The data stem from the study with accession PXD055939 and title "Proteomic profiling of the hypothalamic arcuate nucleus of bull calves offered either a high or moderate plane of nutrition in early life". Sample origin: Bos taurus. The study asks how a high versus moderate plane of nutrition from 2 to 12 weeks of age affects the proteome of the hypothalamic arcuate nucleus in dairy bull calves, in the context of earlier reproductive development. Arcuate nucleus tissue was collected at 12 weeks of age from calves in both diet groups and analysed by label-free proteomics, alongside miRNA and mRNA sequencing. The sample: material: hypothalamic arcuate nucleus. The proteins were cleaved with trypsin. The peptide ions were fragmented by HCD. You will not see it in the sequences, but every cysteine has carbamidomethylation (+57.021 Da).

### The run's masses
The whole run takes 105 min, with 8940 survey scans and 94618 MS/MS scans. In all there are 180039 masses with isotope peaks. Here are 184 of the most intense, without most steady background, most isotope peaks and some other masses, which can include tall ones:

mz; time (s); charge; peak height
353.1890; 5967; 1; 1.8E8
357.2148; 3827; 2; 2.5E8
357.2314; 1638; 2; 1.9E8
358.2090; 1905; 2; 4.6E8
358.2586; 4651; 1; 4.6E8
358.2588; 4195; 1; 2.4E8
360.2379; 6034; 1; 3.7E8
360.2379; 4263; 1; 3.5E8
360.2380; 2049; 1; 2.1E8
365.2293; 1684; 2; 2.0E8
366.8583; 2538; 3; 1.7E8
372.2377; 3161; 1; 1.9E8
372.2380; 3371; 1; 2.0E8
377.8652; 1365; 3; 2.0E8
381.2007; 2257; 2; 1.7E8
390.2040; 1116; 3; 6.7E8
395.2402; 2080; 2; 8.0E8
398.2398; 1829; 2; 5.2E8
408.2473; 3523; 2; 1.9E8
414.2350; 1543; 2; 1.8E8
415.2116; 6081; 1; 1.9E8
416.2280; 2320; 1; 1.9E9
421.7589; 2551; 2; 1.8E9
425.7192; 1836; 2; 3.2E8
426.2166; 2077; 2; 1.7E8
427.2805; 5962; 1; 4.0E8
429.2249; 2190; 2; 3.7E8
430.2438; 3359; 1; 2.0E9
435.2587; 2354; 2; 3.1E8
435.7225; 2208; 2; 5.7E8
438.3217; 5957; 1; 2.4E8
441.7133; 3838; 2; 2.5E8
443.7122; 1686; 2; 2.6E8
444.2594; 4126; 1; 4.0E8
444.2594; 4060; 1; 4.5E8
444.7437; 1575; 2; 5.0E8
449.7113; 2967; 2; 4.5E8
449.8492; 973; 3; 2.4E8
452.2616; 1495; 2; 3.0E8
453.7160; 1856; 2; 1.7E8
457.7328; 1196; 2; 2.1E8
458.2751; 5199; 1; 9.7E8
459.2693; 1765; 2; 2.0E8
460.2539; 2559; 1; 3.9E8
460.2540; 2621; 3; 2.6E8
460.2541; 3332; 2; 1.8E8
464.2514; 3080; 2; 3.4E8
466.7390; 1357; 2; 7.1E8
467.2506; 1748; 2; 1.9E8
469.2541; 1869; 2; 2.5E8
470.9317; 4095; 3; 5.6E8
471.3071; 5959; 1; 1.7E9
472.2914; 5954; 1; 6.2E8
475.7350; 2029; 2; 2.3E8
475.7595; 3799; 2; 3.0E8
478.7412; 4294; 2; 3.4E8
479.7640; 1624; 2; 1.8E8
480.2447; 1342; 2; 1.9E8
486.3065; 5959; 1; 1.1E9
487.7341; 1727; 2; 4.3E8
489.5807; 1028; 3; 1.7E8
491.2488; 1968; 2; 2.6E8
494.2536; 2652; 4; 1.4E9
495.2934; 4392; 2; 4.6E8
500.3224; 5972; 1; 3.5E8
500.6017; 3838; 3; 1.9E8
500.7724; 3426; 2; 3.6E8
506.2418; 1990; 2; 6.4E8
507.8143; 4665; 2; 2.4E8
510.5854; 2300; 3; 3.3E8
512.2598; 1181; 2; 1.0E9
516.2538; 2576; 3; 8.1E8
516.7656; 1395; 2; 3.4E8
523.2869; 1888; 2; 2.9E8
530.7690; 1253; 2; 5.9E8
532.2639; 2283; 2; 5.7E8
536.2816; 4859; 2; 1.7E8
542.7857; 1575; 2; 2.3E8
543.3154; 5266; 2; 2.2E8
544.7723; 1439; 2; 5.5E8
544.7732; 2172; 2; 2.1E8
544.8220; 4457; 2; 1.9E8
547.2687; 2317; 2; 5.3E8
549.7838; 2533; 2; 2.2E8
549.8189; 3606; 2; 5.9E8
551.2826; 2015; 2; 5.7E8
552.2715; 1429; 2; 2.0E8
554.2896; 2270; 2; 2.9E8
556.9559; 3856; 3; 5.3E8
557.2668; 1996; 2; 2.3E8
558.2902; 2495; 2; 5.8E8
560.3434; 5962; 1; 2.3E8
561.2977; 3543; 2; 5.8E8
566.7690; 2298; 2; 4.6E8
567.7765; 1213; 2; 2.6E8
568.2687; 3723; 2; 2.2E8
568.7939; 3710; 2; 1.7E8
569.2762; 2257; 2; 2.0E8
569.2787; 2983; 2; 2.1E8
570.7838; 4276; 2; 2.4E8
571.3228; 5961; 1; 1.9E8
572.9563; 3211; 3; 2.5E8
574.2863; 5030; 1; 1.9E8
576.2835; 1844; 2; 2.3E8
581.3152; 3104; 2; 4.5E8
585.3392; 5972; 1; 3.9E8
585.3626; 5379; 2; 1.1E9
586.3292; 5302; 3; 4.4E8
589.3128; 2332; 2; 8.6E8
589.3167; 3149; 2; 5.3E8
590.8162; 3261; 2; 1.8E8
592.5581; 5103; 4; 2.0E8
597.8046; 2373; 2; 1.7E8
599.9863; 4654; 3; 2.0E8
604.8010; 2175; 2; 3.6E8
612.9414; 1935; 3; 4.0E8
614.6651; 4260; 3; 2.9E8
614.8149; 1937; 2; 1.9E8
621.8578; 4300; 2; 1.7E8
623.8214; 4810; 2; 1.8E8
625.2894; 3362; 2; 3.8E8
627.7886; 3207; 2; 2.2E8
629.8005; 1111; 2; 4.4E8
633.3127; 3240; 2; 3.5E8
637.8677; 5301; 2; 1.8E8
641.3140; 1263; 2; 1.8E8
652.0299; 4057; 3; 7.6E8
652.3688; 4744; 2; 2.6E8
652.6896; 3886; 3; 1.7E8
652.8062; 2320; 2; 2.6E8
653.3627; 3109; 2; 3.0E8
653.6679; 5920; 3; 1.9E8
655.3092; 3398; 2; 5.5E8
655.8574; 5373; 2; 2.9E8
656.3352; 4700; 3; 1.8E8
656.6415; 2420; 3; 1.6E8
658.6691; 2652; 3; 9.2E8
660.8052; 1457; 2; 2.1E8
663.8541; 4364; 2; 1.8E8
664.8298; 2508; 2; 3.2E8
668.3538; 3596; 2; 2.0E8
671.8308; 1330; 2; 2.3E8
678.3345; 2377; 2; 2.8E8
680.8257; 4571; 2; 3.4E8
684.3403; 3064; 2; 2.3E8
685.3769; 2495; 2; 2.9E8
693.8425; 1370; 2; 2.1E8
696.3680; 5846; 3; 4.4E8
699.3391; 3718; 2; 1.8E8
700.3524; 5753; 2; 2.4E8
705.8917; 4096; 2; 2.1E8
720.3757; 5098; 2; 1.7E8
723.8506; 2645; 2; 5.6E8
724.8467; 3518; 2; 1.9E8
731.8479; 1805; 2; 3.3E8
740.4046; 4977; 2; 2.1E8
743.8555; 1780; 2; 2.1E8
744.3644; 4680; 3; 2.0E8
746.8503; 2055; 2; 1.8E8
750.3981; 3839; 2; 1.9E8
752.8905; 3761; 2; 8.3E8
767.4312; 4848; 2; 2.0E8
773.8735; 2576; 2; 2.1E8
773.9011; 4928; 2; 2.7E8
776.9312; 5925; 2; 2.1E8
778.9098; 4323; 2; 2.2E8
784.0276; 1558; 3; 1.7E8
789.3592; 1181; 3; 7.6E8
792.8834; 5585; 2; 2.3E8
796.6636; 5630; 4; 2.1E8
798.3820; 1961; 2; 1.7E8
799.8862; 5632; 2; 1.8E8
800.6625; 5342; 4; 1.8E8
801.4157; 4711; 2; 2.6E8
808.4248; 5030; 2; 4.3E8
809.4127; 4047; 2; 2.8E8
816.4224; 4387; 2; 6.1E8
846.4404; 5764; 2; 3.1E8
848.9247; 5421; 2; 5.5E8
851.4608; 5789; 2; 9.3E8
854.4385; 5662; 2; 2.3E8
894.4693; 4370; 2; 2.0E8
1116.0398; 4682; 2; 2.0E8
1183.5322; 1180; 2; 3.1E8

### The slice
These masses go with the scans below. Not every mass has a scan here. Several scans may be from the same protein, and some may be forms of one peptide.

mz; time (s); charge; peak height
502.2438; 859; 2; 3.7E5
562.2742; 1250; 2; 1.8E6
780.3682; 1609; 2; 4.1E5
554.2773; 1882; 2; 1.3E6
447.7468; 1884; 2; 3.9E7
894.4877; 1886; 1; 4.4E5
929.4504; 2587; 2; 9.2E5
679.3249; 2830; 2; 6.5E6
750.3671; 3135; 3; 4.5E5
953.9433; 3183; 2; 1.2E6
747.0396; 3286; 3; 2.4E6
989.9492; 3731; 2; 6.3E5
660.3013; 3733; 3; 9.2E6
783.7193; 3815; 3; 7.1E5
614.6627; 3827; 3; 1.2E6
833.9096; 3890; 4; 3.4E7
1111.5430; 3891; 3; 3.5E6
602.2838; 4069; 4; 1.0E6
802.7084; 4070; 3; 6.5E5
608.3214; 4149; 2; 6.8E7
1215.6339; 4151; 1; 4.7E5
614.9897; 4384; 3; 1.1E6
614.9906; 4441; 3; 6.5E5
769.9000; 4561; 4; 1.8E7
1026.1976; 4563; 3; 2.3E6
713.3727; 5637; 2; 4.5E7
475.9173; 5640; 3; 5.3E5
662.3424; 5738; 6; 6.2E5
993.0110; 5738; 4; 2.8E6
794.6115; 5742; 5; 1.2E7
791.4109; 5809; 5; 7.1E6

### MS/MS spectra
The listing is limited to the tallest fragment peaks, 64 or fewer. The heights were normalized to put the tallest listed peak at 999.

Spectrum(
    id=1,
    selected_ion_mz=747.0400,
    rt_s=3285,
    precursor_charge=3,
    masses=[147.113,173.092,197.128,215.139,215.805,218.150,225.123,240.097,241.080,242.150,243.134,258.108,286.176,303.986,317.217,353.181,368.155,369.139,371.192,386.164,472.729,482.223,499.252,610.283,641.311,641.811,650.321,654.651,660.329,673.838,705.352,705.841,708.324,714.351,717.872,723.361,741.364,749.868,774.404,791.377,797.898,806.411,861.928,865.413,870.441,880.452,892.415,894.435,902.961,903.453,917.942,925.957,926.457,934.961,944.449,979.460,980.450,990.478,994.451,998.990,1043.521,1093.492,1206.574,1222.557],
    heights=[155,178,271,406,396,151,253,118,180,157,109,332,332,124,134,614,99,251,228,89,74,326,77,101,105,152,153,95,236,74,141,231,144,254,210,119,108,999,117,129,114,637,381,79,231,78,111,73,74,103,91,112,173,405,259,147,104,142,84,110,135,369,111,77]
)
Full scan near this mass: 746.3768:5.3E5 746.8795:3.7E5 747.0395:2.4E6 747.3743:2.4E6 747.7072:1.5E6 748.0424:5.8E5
Best candidate: ELQEQLAQQQVHVEM[+15.9949]DVAK, very high
Protein: Glial fibrillary acidic protein (GFAP, Q28115)
Annotation: 147.11 is y1 +K | 218.15 is y2 +A | 317.22 is y3 +V | 708.32 is y6 +EM[+15.9949]D | 944.45 is y8 +HV | 472.73 is y8++ | 1043.52 is y9 +V | 650.32 is y11++ +QQ | 714.35 is y12++ +Q | 749.87 is y13++ +A | 806.41 is y14++ +L | 870.44 is y15++ +Q | 934.96 is y16++ +E | 998.99 is y17++ +Q | 243.13 is b2 +EL | 371.19 is b3 +Q | 880.45 is y8-CH4SO | 641.31 is y11-H2O++ | 641.81 is y11-NH3++ | 705.35 is y12-H2O++ | 705.84 is y12-NH3++ | 717.87 is y13-CH4SO++ | 797.90 is y14-NH3++ | 861.93 is y15-NH3++ | 902.96 is y16-CH4SO++ | 925.96 is y16-H2O++ | 990.48 is y17-NH3++ | 225.12 is b2-H2O | 353.18 is b3-H2O | 482.22 is b4-H2O | 610.28 is b5-H2O | 723.36 is b6-H2O | 215.14 is a2 | 240.10 is int(QE-H2O) | 242.15 is int(LQ) | 258.11 is int(QE) | 368.16 is int(QEQ-H2O) | 386.16 is int(QEQ) | 499.25 is int(LQEQ) | 926.46 is y16-H2O++ iso1

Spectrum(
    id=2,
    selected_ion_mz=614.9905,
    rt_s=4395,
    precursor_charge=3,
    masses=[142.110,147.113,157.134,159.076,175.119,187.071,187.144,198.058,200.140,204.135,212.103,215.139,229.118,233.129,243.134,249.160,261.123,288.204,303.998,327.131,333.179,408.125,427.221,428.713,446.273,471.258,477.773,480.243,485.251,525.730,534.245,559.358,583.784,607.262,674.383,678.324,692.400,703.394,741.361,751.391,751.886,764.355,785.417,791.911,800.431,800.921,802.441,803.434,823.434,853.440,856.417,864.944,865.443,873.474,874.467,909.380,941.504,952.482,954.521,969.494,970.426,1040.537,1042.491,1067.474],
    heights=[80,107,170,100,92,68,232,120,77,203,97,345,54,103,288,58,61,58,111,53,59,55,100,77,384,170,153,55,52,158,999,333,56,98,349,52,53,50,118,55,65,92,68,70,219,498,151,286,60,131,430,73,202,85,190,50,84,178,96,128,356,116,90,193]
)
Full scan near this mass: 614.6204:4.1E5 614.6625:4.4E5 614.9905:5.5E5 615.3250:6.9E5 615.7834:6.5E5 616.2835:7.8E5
Best candidate: LEVERDNLAQ[+0.9840]DLGTLR, very high
Protein: Glial fibrillary acidic protein (GFAP, Q28115)
Annotation: 175.12 is y1 +R | 288.20 is y2 +L | 446.27 is y4 +GT | 559.36 is y5 +L | 674.38 is y6 +D | 803.43 is y7 +Q[+0.9840] | 874.47 is y8 +A | 751.39 is y13++ | 800.92 is y14++ +V | 865.44 is y15++ +E | 243.13 is b2 +LE | 856.42 is b7 | 428.71 is b7++ | 969.49 is b8 +L | 485.25 is b8++ | 1040.54 is b9 +A | 785.42 is y7-H2O | 791.91 is y14-H2O++ | 952.48 is b8-NH3 | 215.14 is a2 | 941.50 is a8 | 159.08 is int(GT) | 229.12 is int(EV) | 751.89 is y13++ iso1

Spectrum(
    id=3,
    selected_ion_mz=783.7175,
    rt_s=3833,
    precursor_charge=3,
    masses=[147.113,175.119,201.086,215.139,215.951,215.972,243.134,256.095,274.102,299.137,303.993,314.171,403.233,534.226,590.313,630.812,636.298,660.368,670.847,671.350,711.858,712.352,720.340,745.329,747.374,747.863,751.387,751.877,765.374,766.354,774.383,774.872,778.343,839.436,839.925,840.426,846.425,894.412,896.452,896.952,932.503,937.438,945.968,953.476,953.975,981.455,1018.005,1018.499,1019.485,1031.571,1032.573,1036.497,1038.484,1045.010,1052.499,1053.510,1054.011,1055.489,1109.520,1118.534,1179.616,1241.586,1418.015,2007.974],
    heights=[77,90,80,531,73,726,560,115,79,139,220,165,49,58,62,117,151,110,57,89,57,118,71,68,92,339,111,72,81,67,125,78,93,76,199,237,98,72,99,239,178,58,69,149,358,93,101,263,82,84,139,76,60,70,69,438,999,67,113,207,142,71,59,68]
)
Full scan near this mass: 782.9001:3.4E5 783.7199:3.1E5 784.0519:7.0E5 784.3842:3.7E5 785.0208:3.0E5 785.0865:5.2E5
Best candidate: LEAENNLAAYRQ[+0.9840]EADEATLAR, high; or LEAENN[+0.9840]LAAYRQEADEATLAR, very low
The site of the modification is ambiguous.
Protein: Glial fibrillary acidic protein (GFAP, Q28115)
Annotation, taking the likeliest candidate: 175.12 is y1 +R | 660.37 is y6 | 846.43 is y8 +AD | 630.81 is y11++ +RQ[+0.9840]E | 712.35 is y12++ +Y | 747.86 is y13++ +A | 839.93 is y15++ +LA | 896.95 is y16++ +N | 953.98 is y17++ +N | 1018.50 is y18++ +E | 1054.01 is y19++ +A | 1118.53 is y20++ +E | 243.13 is b2 +LE | 314.17 is b3 +A | 1052.50 is b19++ | 774.38 is y14-H2O++ | 774.87 is y14-NH3++ | 1045.01 is y19-H2O++ | 1109.52 is y20-H2O++ | 215.14 is a2 | 201.09 is int(EA) | 840.43 is y15++ iso1

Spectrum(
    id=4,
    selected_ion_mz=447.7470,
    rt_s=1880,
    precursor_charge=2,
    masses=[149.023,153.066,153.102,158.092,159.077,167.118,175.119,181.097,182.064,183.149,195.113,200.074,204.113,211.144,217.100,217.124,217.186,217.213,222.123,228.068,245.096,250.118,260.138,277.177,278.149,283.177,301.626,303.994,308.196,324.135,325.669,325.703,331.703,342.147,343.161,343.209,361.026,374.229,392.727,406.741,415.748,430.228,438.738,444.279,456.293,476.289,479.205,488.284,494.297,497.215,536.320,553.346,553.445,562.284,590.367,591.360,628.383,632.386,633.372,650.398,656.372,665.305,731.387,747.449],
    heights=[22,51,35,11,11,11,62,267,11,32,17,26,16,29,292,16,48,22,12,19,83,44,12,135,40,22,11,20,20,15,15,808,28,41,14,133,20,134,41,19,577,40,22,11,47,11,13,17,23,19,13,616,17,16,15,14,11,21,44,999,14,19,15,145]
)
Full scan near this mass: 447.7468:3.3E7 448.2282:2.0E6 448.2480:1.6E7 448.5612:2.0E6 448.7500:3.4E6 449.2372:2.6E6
Best candidate: M[+15.9949]PPPLPAR, very high
Protein: Glial fibrillary acidic protein (GFAP, Q28115)
Annotation: 175.12 is y1 +R | 343.21 is y3 +PA | 456.29 is y4 +L | 553.35 is y5 +P | 277.18 is y5++ | 650.40 is y6 +P | 325.70 is y6++ | 747.45 is y7 +P | 374.23 is y7++ | 245.10 is b2 +M[+15.9949]P | 342.15 is b3 +P | 158.09 is y1-NH3 | 536.32 is y5-NH3 | 633.37 is y6-NH3 | 181.10 is b2-CH4SO | 278.15 is b3-CH4SO | 324.14 is b3-H2O | 488.28 is b5-CH4SO | 656.37 is b7-CH4SO | 217.10 is a2 | 415.75 is precursor-CH4SO++ | 438.74 is precursor-H2O++ | 167.12 is int(PP-CO) | 183.15 is int(PL-CO) | 195.11 is int(PP) | 211.14 is int(PL) | 308.20 is int(PPL) | 476.29 is int(PPLPA)

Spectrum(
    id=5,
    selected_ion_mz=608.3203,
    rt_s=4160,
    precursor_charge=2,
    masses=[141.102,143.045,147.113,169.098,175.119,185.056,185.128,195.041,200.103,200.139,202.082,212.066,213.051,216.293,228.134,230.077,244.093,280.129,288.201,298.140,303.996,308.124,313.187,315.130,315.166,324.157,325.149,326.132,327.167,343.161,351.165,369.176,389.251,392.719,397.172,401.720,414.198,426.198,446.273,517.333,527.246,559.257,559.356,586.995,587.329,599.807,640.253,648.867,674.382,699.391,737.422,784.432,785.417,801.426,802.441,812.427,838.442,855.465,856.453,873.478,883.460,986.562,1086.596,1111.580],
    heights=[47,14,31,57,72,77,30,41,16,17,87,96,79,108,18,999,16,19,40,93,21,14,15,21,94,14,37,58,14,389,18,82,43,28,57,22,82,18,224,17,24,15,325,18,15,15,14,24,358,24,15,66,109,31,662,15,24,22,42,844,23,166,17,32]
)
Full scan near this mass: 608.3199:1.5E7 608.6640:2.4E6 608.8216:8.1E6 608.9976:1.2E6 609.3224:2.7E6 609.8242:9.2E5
Against scan 2, this peptide measures about 627.32 Da lighter. The peaks in common include that scan's y1, y2, y4, y5 and y6.
Best candidate: DNLAQDLGTLR, very high
Protein: Glial fibrillary acidic protein (GFAP, Q28115)
Annotation: 175.12 is y1 +R | 288.20 is y2 +L | 389.25 is y3 +T | 446.27 is y4 +G | 559.36 is y5 +L | 674.38 is y6 +D | 802.44 is y7 +Q | 401.72 is y7++ | 873.48 is y8 +A | 986.56 is y9 +L | 230.08 is b2 +DN | 343.16 is b3 +L | 414.20 is b4 +A | 784.43 is y7-H2O | 785.42 is y7-NH3 | 392.72 is y7-H2O++ | 855.47 is y8-H2O | 856.45 is y8-NH3 | 212.07 is b2-H2O | 213.05 is b2-NH3 | 325.15 is b3-H2O | 326.13 is b3-NH3 | 397.17 is b4-NH3 | 640.25 is b6-NH3 | 202.08 is a2 | 315.17 is a3 | 599.81 is precursor-NH3++ | 185.13 is int(LA) | 200.10 is int(AQ) | 200.14 is int(NL-CO) | 228.13 is int(NL) | 244.09 is int(QD) | 313.19 is int(LAQ) | 315.13 is int(AQD)

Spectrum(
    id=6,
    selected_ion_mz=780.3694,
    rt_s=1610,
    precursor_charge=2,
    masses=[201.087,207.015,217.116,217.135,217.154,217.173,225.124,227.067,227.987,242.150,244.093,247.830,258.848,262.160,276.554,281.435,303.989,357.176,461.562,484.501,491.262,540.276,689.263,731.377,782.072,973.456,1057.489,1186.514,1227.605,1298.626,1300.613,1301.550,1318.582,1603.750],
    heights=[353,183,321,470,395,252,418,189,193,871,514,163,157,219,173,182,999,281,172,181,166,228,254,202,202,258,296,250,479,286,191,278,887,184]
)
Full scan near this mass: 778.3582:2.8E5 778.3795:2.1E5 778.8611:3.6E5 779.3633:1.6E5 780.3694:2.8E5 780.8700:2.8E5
Best candidate: LQDETNQRLEAEN, very high
Protein: Glial fibrillary acidic protein (GFAP, Q28115)
Annotation: 731.38 is y6 | 973.46 is y8 +NQ | 1318.58 is y11 +DET | 242.15 is b2 +LQ | 357.18 is b3 +D | 1227.61 is b10 | 1298.63 is b11 +A | 244.09 is y2-H2O | 1057.49 is y9-NH3 | 1186.51 is y10-NH3 | 1301.55 is y11-NH3 | 225.12 is b2-NH3 | 201.09 is int(EA)

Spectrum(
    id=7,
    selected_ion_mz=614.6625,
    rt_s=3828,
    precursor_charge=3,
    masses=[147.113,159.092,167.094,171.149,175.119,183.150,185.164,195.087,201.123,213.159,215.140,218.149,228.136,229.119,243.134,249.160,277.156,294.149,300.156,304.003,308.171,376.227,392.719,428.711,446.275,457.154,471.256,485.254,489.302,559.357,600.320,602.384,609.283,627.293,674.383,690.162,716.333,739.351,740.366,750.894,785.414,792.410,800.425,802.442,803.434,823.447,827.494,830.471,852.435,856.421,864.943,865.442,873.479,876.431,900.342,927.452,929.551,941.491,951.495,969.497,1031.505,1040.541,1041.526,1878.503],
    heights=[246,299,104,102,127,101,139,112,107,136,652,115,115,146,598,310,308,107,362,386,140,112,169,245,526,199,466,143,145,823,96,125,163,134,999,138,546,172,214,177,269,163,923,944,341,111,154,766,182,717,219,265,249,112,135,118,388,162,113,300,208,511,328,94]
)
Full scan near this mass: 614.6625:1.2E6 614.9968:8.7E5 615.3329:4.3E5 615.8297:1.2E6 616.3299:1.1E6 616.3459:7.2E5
Compared with scan 2, this peptide measures about 0.98 Da lighter. The peaks in common include that scan's b7++, b8, b8++, b9, y1, y4, y5 and y6. Moved by the same mass, divided by the ion's charge: scan 2's y7 to 802.44, y8 to 873.48, y13++ to 750.89, y14++ to 800.43, y15++ to 864.94.
Best candidate: LEVERDNLAQDLGTLR, very high
Protein: Glial fibrillary acidic protein (GFAP, Q28115)
Annotation: 175.12 is y1 +R | 446.28 is y4 +GTL | 559.36 is y5 +L | 674.38 is y6 +D | 802.44 is y7 +Q | 873.48 is y8 +A | 750.89 is y13++ | 800.43 is y14++ +V | 864.94 is y15++ +E | 243.13 is b2 +LE | 856.42 is b7 | 428.71 is b7++ | 969.50 is b8 +L | 485.25 is b8++ | 1040.54 is b9 +A | 785.41 is y7-NH3 | 392.72 is y7-H2O++ | 951.50 is b8-H2O | 215.14 is a2 | 201.12 is int(EV-CO) | 228.14 is int(NL) | 229.12 is int(EV) | 865.44 is y15++ iso1

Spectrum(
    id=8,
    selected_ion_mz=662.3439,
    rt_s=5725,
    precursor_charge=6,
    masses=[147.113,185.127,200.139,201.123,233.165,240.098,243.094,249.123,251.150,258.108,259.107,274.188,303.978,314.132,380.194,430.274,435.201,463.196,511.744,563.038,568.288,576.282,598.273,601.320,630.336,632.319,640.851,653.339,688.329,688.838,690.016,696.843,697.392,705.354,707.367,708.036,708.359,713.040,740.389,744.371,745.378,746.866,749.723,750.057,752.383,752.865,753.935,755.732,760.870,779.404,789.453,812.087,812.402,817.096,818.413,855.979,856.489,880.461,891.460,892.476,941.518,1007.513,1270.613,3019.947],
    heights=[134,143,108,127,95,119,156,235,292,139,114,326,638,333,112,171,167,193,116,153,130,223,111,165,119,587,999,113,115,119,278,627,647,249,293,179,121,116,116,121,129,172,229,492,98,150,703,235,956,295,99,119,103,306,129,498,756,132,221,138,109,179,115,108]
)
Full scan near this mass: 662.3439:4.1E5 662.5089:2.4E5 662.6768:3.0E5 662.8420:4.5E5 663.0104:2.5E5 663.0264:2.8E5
Best candidate: IHEEEVRELQEQLAQQQVHVEM[+15.9949]DVAKPDLTAALR, high
Protein: Glial fibrillary acidic protein (GFAP, Q28115)
Annotation: 430.27 is y4 | 856.49 is y8 | 891.46 is y16++ | 713.04 is y19+++ +QQV | 755.73 is y20+++ +Q | 779.40 is y21+++ +A | 817.10 is y22+++ +L | 251.15 is b2 +IH | 380.19 is b3 +E | 511.74 is b8++ | 568.29 is b9++ +L | 632.32 is b10++ +Q | 696.84 is b11++ +E | 760.87 is b12++ +Q | 688.33 is b11-NH3++

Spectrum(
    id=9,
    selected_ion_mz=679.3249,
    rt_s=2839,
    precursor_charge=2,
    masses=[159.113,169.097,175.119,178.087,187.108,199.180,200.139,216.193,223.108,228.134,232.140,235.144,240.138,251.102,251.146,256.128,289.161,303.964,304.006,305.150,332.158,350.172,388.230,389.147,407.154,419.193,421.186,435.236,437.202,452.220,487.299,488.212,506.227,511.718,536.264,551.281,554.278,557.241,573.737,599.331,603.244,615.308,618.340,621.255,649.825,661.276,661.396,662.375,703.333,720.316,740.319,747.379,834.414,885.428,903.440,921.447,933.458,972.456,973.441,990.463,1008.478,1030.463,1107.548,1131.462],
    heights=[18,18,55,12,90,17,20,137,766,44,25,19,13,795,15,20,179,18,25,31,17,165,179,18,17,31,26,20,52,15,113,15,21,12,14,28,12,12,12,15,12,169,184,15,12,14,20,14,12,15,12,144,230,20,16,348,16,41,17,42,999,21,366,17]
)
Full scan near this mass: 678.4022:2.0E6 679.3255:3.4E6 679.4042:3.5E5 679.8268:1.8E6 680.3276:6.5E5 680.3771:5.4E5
Best candidate: SYVSSSEMVVGGR, very high
Protein: Glial fibrillary acidic protein (GFAP, Q28115)
Annotation: 175.12 is y1 +R | 232.14 is y2 +G | 289.16 is y3 +G | 388.23 is y4 +V | 487.30 is y5 +V | 618.34 is y6 +M | 747.38 is y7 +E | 834.41 is y8 +S | 921.45 is y9 +S | 1008.48 is y10 +S | 1107.55 is y11 +V | 554.28 is y11++ | 251.10 is b2 +SY | 350.17 is b3 +V | 437.20 is b4 +S | 903.44 is y9-H2O | 452.22 is y9-H2O++ | 990.46 is y10-H2O | 332.16 is b3-H2O | 419.19 is b4-H2O | 506.23 is b5-H2O | 223.11 is a2 | 159.11 is int(VS-CO) | 169.10 is int(VS-H2O) | 187.11 is int(VS)

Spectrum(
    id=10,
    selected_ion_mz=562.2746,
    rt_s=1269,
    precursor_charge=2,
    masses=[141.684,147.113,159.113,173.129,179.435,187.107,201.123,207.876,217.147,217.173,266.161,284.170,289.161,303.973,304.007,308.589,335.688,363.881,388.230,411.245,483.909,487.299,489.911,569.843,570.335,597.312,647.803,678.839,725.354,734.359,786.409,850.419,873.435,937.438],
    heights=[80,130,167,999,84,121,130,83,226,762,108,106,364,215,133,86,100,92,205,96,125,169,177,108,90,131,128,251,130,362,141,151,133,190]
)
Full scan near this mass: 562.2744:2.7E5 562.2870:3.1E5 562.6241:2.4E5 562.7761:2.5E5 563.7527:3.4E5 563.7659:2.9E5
Against scan 9, this peptide measures about 234.10 Da lighter. Recurring here: that scan's y3, y4 and y5.
Best candidate: VSSSEM[+15.9949]VVGGR, very high
Protein: Glial fibrillary acidic protein (GFAP, Q28115)
Annotation: 289.16 is y3 +GGR | 388.23 is y4 +V | 487.30 is y5 +V | 937.44 is y9 | 187.11 is b2 +VS | 570.34 is y6-CH4SO | 786.41 is y8-CH4SO | 873.44 is y9-CH4SO | 159.11 is a2

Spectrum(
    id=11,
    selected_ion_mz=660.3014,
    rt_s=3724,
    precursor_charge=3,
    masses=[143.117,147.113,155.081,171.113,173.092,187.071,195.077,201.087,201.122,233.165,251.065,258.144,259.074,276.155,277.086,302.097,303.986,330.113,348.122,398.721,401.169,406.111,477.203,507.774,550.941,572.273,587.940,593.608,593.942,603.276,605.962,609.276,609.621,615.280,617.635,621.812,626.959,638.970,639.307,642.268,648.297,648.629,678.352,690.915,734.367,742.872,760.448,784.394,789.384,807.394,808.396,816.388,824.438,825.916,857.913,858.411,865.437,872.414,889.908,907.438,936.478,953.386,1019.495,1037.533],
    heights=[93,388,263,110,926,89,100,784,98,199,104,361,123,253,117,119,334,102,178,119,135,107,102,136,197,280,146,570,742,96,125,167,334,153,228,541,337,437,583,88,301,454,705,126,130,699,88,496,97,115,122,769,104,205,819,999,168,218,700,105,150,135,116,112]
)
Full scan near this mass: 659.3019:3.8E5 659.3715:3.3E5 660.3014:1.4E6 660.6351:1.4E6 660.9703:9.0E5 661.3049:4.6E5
Best candidate: AEM[+15.9949]M[+15.9949]ELNDRFASYIEK, high
Protein: Glial fibrillary acidic protein (GFAP, Q28115)
Annotation: 147.11 is y1 +K | 276.16 is y2 +E | 621.81 is y10++ | 678.35 is y11++ +L | 742.87 is y12++ +E | 816.39 is y13++ +M[+15.9949] | 889.91 is y14++ +M[+15.9949] | 593.61 is y14+++ | 201.09 is b2 +AE | 348.12 is b3 +M[+15.9949] | 258.14 is y2-H2O | 784.39 is y13-CH4SO++ | 857.91 is y14-CH4SO++ | 330.11 is b3-H2O | 173.09 is a2 | 638.97 is precursor-CH4SO+++ | 593.94 is y14+++ iso1 | 639.31 is precursor-CH4SO+++ iso1 | 858.41 is y14-CH4SO++ iso1

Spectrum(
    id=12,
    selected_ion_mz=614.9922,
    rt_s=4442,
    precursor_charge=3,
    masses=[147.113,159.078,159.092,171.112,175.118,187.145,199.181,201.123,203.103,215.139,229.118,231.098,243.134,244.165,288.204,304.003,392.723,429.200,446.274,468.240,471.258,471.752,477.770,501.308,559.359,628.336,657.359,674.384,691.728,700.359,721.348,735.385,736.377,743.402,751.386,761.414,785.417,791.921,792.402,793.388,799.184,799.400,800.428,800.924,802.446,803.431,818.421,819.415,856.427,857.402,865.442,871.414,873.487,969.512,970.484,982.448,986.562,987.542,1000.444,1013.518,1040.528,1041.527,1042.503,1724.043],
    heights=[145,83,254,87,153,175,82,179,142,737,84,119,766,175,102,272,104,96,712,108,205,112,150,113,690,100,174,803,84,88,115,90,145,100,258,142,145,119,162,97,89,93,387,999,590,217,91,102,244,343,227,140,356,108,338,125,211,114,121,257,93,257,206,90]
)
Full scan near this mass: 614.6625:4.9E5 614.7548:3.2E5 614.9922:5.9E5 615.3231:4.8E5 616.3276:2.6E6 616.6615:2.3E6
Same precursor as scan 2. A modification may sit on another residue here, which would move the fragments between the two sites. The peaks in common include that scan's y1, y2, y4, y5, y6, y13++, y14++ and y15++.
Best candidate: LEVERDN[+0.9840]LAQDLGTLR, high
Protein: Glial fibrillary acidic protein (GFAP, Q28115)
Annotation: 175.12 is y1 +R | 288.20 is y2 +L | 446.27 is y4 +GT | 559.36 is y5 +L | 674.38 is y6 +D | 802.45 is y7 +Q | 873.49 is y8 +A | 986.56 is y9 +L | 751.39 is y13++ | 800.92 is y14++ +V | 865.44 is y15++ +E | 243.13 is b2 +LE | 857.40 is b7 | 429.20 is b7++ | 970.48 is b8 +L | 1041.53 is b9 +A | 657.36 is y6-NH3 | 785.42 is y7-NH3 | 392.72 is y7-H2O++ | 791.92 is y14-H2O++ | 792.40 is y14-NH3++ | 856.43 is y15-H2O++ | 215.14 is a2 | 159.08 is int(GT) | 171.11 is int(LG) | 201.12 is int(EV-CO) | 229.12 is int(EV)

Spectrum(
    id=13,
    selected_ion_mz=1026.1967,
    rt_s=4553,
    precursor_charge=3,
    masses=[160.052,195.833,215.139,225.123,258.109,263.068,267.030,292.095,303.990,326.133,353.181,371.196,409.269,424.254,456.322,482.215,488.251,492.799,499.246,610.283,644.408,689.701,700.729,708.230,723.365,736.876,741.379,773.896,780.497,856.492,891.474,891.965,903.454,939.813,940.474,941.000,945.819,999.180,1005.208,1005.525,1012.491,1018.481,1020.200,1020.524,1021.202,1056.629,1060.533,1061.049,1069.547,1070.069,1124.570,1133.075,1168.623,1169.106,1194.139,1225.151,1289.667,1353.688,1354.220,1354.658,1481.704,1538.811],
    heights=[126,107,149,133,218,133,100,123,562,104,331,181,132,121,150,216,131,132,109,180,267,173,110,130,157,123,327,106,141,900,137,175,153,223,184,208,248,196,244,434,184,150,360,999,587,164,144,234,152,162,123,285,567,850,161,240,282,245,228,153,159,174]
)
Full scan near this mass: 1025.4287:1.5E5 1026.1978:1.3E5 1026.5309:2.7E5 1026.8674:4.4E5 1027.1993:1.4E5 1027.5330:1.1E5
Compared with scan 1, the neutral mass is about 837.47 Da heavier. Recurring here: scan 1's b3. Moved by the same mass, divided by the ion's charge: scan 1's y8++ to 891.47 (y16++ here), y12++ to 1133.08 (y20++ here), y13++ to 1168.62 (y21++ here), y14++ to 1225.15 (y22++ here), y16++ to 1353.69 (y24++ here).
Best candidate: ELQEQLAQQQVHVEM[+15.9949]DVAKPDLTAALR, high
Protein: Glial fibrillary acidic protein (GFAP, Q28115)
Annotation: 644.41 is y6 | 856.49 is y8 +PD | 492.80 is y9++ +K | 891.47 is y16++ | 941.00 is y17++ +V | 1133.08 is y20++ +QQQ | 1168.62 is y21++ +A | 1225.15 is y22++ +L | 1353.69 is y24++ +EQ | 371.20 is b3 +ELQ | 741.38 is b6 +EQL | 940.47 is b8 +AQ | 1060.53 is y19-NH3++ | 1124.57 is y20-NH3++ | 225.12 is b2-H2O | 353.18 is b3-H2O | 610.28 is b5-H2O | 723.37 is b6-H2O | 215.14 is a2 | 1020.20 is precursor-H2O+++ | 1020.52 is precursor-NH3+++ | 258.11 is int(QE) | 263.07 is int(M[+15.9949]D)

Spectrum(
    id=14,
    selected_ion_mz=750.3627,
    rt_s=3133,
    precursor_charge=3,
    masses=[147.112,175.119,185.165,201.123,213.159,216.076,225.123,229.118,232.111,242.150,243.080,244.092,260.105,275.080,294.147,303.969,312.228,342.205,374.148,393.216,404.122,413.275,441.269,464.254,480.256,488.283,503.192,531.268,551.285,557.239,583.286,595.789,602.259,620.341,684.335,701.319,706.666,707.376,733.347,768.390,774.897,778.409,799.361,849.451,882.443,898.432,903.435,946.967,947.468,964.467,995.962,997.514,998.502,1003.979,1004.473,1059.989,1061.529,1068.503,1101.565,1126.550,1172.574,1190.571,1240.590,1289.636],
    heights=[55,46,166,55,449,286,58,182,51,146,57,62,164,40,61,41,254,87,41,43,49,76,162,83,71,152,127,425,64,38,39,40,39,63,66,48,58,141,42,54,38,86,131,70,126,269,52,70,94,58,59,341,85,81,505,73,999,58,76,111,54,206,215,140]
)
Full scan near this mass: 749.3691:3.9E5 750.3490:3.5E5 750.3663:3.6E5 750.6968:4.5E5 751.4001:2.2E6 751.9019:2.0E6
Best candidate: LQDETNQRLEAEN[+0.9840]NLAAYR, moderate; or LQDETNQ[+0.9840]RLEAENNLAAYR, very low
The site of the modification is ambiguous.
Protein: Glial fibrillary acidic protein (GFAP, Q28115), if the peptide is right
Annotation, taking the likeliest candidate: 175.12 is y1 +R | 480.26 is y4 +AAY | 707.38 is y6 +NL | 774.90 is y13++ | 882.44 is y15++ +TN | 946.97 is y16++ +E | 1004.47 is y17++ +D | 1068.50 is y18++ +Q | 242.15 is b2 +LQ | 701.32 is b6 | 995.96 is y17-NH3++ | 1059.99 is y18-NH3++ | 225.12 is b2-NH3 | 947.47 is b17-H2O++

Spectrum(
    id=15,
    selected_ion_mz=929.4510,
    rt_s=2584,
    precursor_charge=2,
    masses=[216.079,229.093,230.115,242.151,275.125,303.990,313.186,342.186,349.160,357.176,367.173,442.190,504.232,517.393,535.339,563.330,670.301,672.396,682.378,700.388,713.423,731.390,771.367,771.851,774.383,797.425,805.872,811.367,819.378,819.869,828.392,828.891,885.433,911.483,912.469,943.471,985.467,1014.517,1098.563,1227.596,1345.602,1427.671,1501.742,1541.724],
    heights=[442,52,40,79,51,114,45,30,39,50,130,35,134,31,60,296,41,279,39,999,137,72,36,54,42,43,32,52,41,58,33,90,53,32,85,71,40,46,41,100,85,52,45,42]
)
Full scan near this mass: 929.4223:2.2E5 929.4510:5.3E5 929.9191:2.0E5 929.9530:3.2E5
Relative to scan 6, this peptide measures about 298.16 Da heavier. Recurring here: scan 6's b2, b3 and b10.
Best candidate: LQDETNQRLEAENNLA, very high
Protein: Glial fibrillary acidic protein (GFAP, Q28115)
Annotation: 1501.74 is y13 | 242.15 is b2 +LQ | 357.18 is b3 +D | 985.47 is b8 | 1098.56 is b9 +L | 1227.60 is b10 +E | 1427.67 is b12 +AE | 1541.72 is b13 +N | 771.37 is b13++ | 828.39 is b14++ +N | 811.37 is b7-H2O | 819.38 is b14-H2O++ | 819.87 is b14-NH3++

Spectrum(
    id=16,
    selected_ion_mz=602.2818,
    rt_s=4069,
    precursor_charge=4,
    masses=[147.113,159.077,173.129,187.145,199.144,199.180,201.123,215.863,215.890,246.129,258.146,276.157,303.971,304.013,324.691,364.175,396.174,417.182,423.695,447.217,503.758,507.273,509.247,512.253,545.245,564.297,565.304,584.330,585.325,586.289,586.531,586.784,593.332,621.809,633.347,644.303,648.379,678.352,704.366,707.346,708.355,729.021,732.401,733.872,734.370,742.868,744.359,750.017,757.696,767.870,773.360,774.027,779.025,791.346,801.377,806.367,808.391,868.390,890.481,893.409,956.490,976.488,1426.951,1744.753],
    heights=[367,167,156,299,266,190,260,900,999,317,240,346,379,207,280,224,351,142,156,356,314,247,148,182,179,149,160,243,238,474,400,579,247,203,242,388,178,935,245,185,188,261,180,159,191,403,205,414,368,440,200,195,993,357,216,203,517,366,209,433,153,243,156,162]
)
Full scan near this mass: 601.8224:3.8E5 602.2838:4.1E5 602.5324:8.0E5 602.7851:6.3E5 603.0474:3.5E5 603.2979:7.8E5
Relative to scan 11, this peptide measures about 427.22 Da heavier. Recurring here: that scan's y1, y2, y10++, y11++ and y12++.
Best candidate: ASERAEM[+15.9949]MELNDRFASYIEK, very high
Protein: Glial fibrillary acidic protein (GFAP, Q28115)
Annotation: 147.11 is y1 +K | 276.16 is y2 +E | 507.27 is y8++ | 621.81 is y10++ +ND | 678.35 is y11++ +L | 742.87 is y12++ +E | 808.39 is y13++ +M | 750.02 is y18+++ | 779.03 is y19+++ +S | 159.08 is b2 +AS | 644.30 is b6 | 791.35 is b7 +M[+15.9949] | 396.17 is b7++ | 258.15 is y2-H2O | 733.87 is y12-H2O++ | 734.37 is y12-NH3++

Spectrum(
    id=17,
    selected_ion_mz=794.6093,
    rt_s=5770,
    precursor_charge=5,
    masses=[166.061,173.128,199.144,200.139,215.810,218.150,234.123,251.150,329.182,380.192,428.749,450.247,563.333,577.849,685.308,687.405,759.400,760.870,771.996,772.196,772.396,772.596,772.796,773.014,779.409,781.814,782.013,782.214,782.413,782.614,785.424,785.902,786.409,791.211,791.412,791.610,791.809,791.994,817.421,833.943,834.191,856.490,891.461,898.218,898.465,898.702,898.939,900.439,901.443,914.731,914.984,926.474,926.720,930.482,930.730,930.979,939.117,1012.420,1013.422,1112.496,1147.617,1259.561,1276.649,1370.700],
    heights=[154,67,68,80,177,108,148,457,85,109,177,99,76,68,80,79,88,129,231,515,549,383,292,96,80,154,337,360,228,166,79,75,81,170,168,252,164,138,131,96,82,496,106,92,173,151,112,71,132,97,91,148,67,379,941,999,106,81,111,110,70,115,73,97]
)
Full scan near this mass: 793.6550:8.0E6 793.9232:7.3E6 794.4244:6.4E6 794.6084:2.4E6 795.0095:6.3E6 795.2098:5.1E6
The same neutral mass as scan 8, in a different charge state. Shared peaks include scan 8's b2, b3, b12++, y8, y16++ and y21+++.
Best candidate: IHEEEVRELQEQLAQQQVHVEM[+15.9949]DVAKPDLTAALR, low
Protein: Glial fibrillary acidic protein (GFAP, Q28115), if the peptide is right
Annotation: 856.49 is y8 | 428.75 is y8++ | 577.85 is y11++ +VAK | 891.46 is y16++ | 779.41 is y21+++ | 772.00 is y33^5 | 251.15 is b2 +IH | 380.19 is b3 +E | 760.87 is b12++ | 817.42 is b13++ +L | 939.12 is b23+++ | 781.81 is precursor-CH4SO^5 | 791.21 is precursor-NH3^5 | 772.20 is y33^5 iso1 | 772.40 is y33^5 iso2 | 772.60 is y33^5 iso3 | 782.01 is precursor-CH4SO^5 iso1 | 782.21 is precursor-CH4SO^5 iso2 | 782.41 is precursor-CH4SO^5 iso3 | 791.41 is precursor-NH3^5 iso1 | 791.61 is precursor-NH3^5 iso2 | 791.81 is precursor-NH3^5 iso3

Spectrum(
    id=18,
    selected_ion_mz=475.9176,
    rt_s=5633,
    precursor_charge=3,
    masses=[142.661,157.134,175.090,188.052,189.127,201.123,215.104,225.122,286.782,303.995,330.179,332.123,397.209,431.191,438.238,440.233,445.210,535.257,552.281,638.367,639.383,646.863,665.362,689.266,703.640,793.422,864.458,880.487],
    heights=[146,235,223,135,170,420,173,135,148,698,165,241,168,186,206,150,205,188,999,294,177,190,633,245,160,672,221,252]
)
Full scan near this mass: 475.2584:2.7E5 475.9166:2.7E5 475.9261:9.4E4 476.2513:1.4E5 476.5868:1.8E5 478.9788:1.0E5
Best candidate: VDFSLAGALNSGFK, high
Protein: Glial fibrillary acidic protein (GFAP, Q28115)
Annotation: 438.24 is y4 | 552.28 is y5 +N | 665.36 is y6 +L | 793.42 is y8 +GA | 397.21 is y8++ | 864.46 is y9 +A | 215.10 is b2 +VD | 535.26 is y5-NH3 | 431.19 is b4-H2O | 201.12 is int(SL)

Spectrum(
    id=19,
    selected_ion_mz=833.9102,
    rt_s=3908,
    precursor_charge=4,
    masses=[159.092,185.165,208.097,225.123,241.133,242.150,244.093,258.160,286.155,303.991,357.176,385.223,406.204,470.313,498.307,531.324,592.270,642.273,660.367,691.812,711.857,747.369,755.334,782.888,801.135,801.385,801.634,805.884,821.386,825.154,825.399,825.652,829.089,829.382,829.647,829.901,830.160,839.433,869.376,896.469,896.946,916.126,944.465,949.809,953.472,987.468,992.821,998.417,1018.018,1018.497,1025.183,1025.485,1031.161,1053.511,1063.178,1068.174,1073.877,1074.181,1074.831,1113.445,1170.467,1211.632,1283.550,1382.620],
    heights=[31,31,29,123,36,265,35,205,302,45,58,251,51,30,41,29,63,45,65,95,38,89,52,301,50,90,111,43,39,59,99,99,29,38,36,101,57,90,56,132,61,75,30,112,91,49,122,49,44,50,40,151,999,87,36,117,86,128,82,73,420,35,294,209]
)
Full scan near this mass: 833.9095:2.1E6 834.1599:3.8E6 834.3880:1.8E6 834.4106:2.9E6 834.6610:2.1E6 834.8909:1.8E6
Best candidate: LQDETNQRLEAENNLAAYRQEADEATLAR, very high
Protein: Glial fibrillary acidic protein (GFAP, Q28115)
Annotation: 531.32 is y5 | 660.37 is y6 +E | 711.86 is y12++ | 747.37 is y13++ +A | 782.89 is y14++ +A | 839.43 is y15++ +L | 953.47 is y17++ +NN | 1053.51 is y19++ +AE | 916.13 is y24+++ | 949.81 is y25+++ +T | 992.82 is y26+++ +E | 1031.16 is y27+++ +D | 242.15 is b2 +LQ | 357.18 is b3 +D | 944.47 is y17-H2O++ | 225.12 is b2-NH3 | 829.65 is precursor-NH3++++ | 244.09 is int(QD) | 829.90 is precursor-NH3++++ iso1
Likely also present: WVVIGDENYGEGSSR, charge 2, m/z 834.39; its peaks: 286.16 is b2 | 385.22 is b3 | 406.20 is y4 | 498.31 is b4 | 592.27 is y6 | 755.33 is y7 | 869.38 is y8 | 998.42 is y9 | 1113.45 is y10 | 1170.47 is y11 | 1283.55 is y12 | 1382.62 is y13

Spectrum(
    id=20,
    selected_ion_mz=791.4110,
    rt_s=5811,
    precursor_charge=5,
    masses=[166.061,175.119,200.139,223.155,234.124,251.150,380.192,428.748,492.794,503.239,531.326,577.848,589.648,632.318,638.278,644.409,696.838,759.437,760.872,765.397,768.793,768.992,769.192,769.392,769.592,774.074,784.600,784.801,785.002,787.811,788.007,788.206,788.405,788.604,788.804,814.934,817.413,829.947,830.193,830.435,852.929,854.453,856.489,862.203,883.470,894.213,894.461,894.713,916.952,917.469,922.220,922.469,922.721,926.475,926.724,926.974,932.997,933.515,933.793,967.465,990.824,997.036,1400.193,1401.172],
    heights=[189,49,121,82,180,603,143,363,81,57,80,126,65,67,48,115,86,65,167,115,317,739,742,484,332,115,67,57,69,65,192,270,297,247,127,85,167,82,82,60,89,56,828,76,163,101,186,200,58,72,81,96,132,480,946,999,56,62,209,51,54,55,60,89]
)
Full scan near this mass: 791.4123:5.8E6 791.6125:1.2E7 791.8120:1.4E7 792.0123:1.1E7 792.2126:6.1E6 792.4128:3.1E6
Relative to scan 8, the neutral mass is about 16.00 Da lighter. The peaks in common include that scan's b2, b3, b10++, b11++, b12++ and y8. Shifted by that mass, divided by the ion's charge: scan 8's y16++ to 883.47, y21+++ to 774.07.
Best candidate: IHEEEVRELQEQLAQQQVHVEMDVAKPDLTAALR, very high
Protein: Glial fibrillary acidic protein (GFAP, Q28115)
Annotation: 175.12 is y1 +R | 531.33 is y5 | 644.41 is y6 +L | 759.44 is y7 +D | 856.49 is y8 +P | 428.75 is y8++ | 492.79 is y9++ +K | 577.85 is y11++ +VA | 765.40 is y14++ +EMD | 814.93 is y15++ +V | 883.47 is y16++ +H | 933.00 is y17++ +V | 997.04 is y18++ +Q | 774.07 is y21+++ +AQQ | 854.45 is y23+++ +QL | 768.79 is y33^5 | 251.15 is b2 +IH | 380.19 is b3 +E | 638.28 is b5 +EE | 632.32 is b10++ | 696.84 is b11++ +E | 760.87 is b12++ +Q | 817.41 is b13++ +L | 852.93 is b14++ +A | 916.95 is b15++ +Q | 933.79 is b23+++ | 503.24 is b8-NH3++ | 223.16 is a2 | 787.81 is precursor-H2O^5 | 788.01 is precursor-NH3^5 | 768.99 is y33^5 iso1 | 769.19 is y33^5 iso2 | 769.39 is y33^5 iso3 | 788.21 is precursor-NH3^5 iso1 | 788.41 is precursor-NH3^5 iso2 | 788.60 is precursor-NH3^5 iso3

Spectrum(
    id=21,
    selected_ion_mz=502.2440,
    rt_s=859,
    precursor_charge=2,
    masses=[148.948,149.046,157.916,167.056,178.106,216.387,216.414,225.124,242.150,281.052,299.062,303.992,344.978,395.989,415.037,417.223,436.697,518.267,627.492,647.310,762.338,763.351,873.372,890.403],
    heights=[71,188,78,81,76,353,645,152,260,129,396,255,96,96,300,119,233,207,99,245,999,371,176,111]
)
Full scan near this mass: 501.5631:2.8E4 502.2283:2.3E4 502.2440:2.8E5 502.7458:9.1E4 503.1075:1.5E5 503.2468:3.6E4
Best candidate: LQDETNQR, very high
Protein: Glial fibrillary acidic protein (GFAP, Q28115)
Annotation: 417.22 is y3 +NQR | 518.27 is y4 +T | 647.31 is y5 +E | 762.34 is y6 +D | 890.40 is y7 +Q | 242.15 is b2 +LQ | 873.37 is y7-NH3 | 436.70 is y7-H2O++ | 225.12 is b2-NH3

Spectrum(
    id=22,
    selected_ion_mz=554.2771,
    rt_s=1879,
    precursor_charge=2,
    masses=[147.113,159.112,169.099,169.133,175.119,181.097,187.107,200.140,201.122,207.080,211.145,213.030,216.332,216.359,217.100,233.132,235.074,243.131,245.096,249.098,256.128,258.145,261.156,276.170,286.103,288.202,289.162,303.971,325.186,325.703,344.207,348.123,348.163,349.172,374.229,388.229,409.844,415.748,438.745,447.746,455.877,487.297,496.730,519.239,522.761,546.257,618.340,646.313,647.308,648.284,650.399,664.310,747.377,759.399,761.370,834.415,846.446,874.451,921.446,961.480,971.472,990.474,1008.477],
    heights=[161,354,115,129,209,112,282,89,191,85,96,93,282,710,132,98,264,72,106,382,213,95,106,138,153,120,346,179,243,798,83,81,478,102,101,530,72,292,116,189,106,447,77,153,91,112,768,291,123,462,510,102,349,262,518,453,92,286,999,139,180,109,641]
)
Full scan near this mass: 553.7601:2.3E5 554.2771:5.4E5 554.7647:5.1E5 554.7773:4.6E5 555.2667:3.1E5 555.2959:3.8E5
Compared with scan 10, the neutral mass is about 15.99 Da lighter. The peaks in common include that scan's b2, y3, y4 and y5. Shifted by that mass: that scan's y9 to 921.45.
Best candidate: VSSSEMVVGGR, very high
Protein: Glial fibrillary acidic protein (GFAP, Q28115)
Annotation: 175.12 is y1 +R | 289.16 is y3 +GG | 388.23 is y4 +V | 487.30 is y5 +V | 618.34 is y6 +M | 747.38 is y7 +E | 834.42 is y8 +S | 921.45 is y9 +S | 1008.48 is y10 +S | 187.11 is b2 +VS | 990.47 is y10-H2O | 169.10 is b2-H2O | 256.13 is b3-H2O | 159.11 is a2 | 348.12 is int(SEM)

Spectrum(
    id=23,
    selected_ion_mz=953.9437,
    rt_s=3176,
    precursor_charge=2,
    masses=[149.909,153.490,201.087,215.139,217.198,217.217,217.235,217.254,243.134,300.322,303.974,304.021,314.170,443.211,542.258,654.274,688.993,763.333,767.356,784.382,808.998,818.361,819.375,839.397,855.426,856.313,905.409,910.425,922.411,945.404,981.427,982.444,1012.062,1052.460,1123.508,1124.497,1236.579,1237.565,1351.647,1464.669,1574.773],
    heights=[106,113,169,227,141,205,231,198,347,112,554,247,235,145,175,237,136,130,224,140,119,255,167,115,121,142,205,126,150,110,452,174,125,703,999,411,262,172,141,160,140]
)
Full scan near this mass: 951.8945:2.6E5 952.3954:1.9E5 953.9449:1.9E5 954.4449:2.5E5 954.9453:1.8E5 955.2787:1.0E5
Best candidate: LEAENNLAAYRQEADEA, very high
Protein: Glial fibrillary acidic protein (GFAP, Q28115)
Annotation: 818.36 is y7 | 981.43 is y8 +Y | 1052.46 is y9 +A | 1123.51 is y10 +A | 1236.58 is y11 +L | 1464.67 is y13 +NN | 243.13 is b2 +LE | 314.17 is b3 +A | 443.21 is b4 +E | 784.38 is b7 +NNL | 855.43 is b8 +A | 201.09 is y2-H2O | 654.27 is b6-NH3 | 767.36 is b7-NH3 | 215.14 is a2

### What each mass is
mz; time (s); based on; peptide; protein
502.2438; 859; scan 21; LQDETNQR; GFAP
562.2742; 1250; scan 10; VSSSEM[+15.9949]VVGGR; GFAP
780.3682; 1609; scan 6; LQDETNQRLEAEN; GFAP
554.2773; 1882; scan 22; VSSSEMVVGGR; GFAP
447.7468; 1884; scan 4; M[+15.9949]PPPLPAR; GFAP
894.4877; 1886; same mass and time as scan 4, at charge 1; M[+15.9949]PPPLPAR; GFAP
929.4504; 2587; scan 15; LQDETNQRLEAENNLA; GFAP
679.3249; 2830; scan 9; SYVSSSEMVVGGR; GFAP
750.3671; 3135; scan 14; LQDETNQRLEAEN[+0.9840]NLAAYR (uncertain); GFAP, if the peptide is right
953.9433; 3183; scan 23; LEAENNLAAYRQEADEA; GFAP
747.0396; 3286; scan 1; ELQEQLAQQQVHVEM[+15.9949]DVAK; GFAP
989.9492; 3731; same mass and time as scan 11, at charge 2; AEM[+15.9949]M[+15.9949]ELNDRFASYIEK; GFAP
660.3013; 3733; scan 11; AEM[+15.9949]M[+15.9949]ELNDRFASYIEK; GFAP
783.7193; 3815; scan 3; LEAENNLAAYRQ[+0.9840]EADEATLAR (site uncertain); GFAP
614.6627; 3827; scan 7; LEVERDNLAQDLGTLR; GFAP
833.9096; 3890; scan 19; LQDETNQRLEAENNLAAYRQEADEATLAR; GFAP
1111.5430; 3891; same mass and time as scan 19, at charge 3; LQDETNQRLEAENNLAAYRQEADEATLAR; GFAP
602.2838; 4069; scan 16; ASERAEM[+15.9949]MELNDRFASYIEK; GFAP
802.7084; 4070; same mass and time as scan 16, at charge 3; ASERAEM[+15.9949]MELNDRFASYIEK; GFAP
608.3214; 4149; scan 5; DNLAQDLGTLR; GFAP
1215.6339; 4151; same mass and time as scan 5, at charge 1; DNLAQDLGTLR; GFAP
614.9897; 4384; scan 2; LEVERDNLAQ[+0.9840]DLGTLR; GFAP
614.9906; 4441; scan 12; LEVERDN[+0.9840]LAQDLGTLR; GFAP
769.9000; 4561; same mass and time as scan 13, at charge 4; ELQEQLAQQQVHVEM[+15.9949]DVAKPDLTAALR; GFAP
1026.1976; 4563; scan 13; ELQEQLAQQQVHVEM[+15.9949]DVAKPDLTAALR; GFAP
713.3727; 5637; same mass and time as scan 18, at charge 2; VDFSLAGALNSGFK; GFAP
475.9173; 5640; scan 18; VDFSLAGALNSGFK; GFAP
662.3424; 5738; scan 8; IHEEEVRELQEQLAQQQVHVEM[+15.9949]DVAKPDLTAALR; GFAP
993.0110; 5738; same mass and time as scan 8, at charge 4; IHEEEVRELQEQLAQQQVHVEM[+15.9949]DVAKPDLTAALR; GFAP
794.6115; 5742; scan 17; IHEEEVRELQEQLAQQQVHVEM[+15.9949]DVAKPDLTAALR (uncertain); GFAP, if the peptide is right
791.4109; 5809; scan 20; IHEEEVRELQEQLAQQQVHVEMDVAKPDLTAALR; GFAP

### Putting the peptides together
- Scans 1, 2, 3, 4, 5, 6, 7, 8, 9, 10, 11, 12, 13, 15, 16, 18, 19, 20, 21, 22 and 23: 17 peptides of Glial fibrillary acidic protein (GFAP, Q28115). These scans cover residues 13-25, 38-59, 63-82, 133-148, 151-179 and 199-232 of its 428 residues. Scans 14 and 17 may belong here too.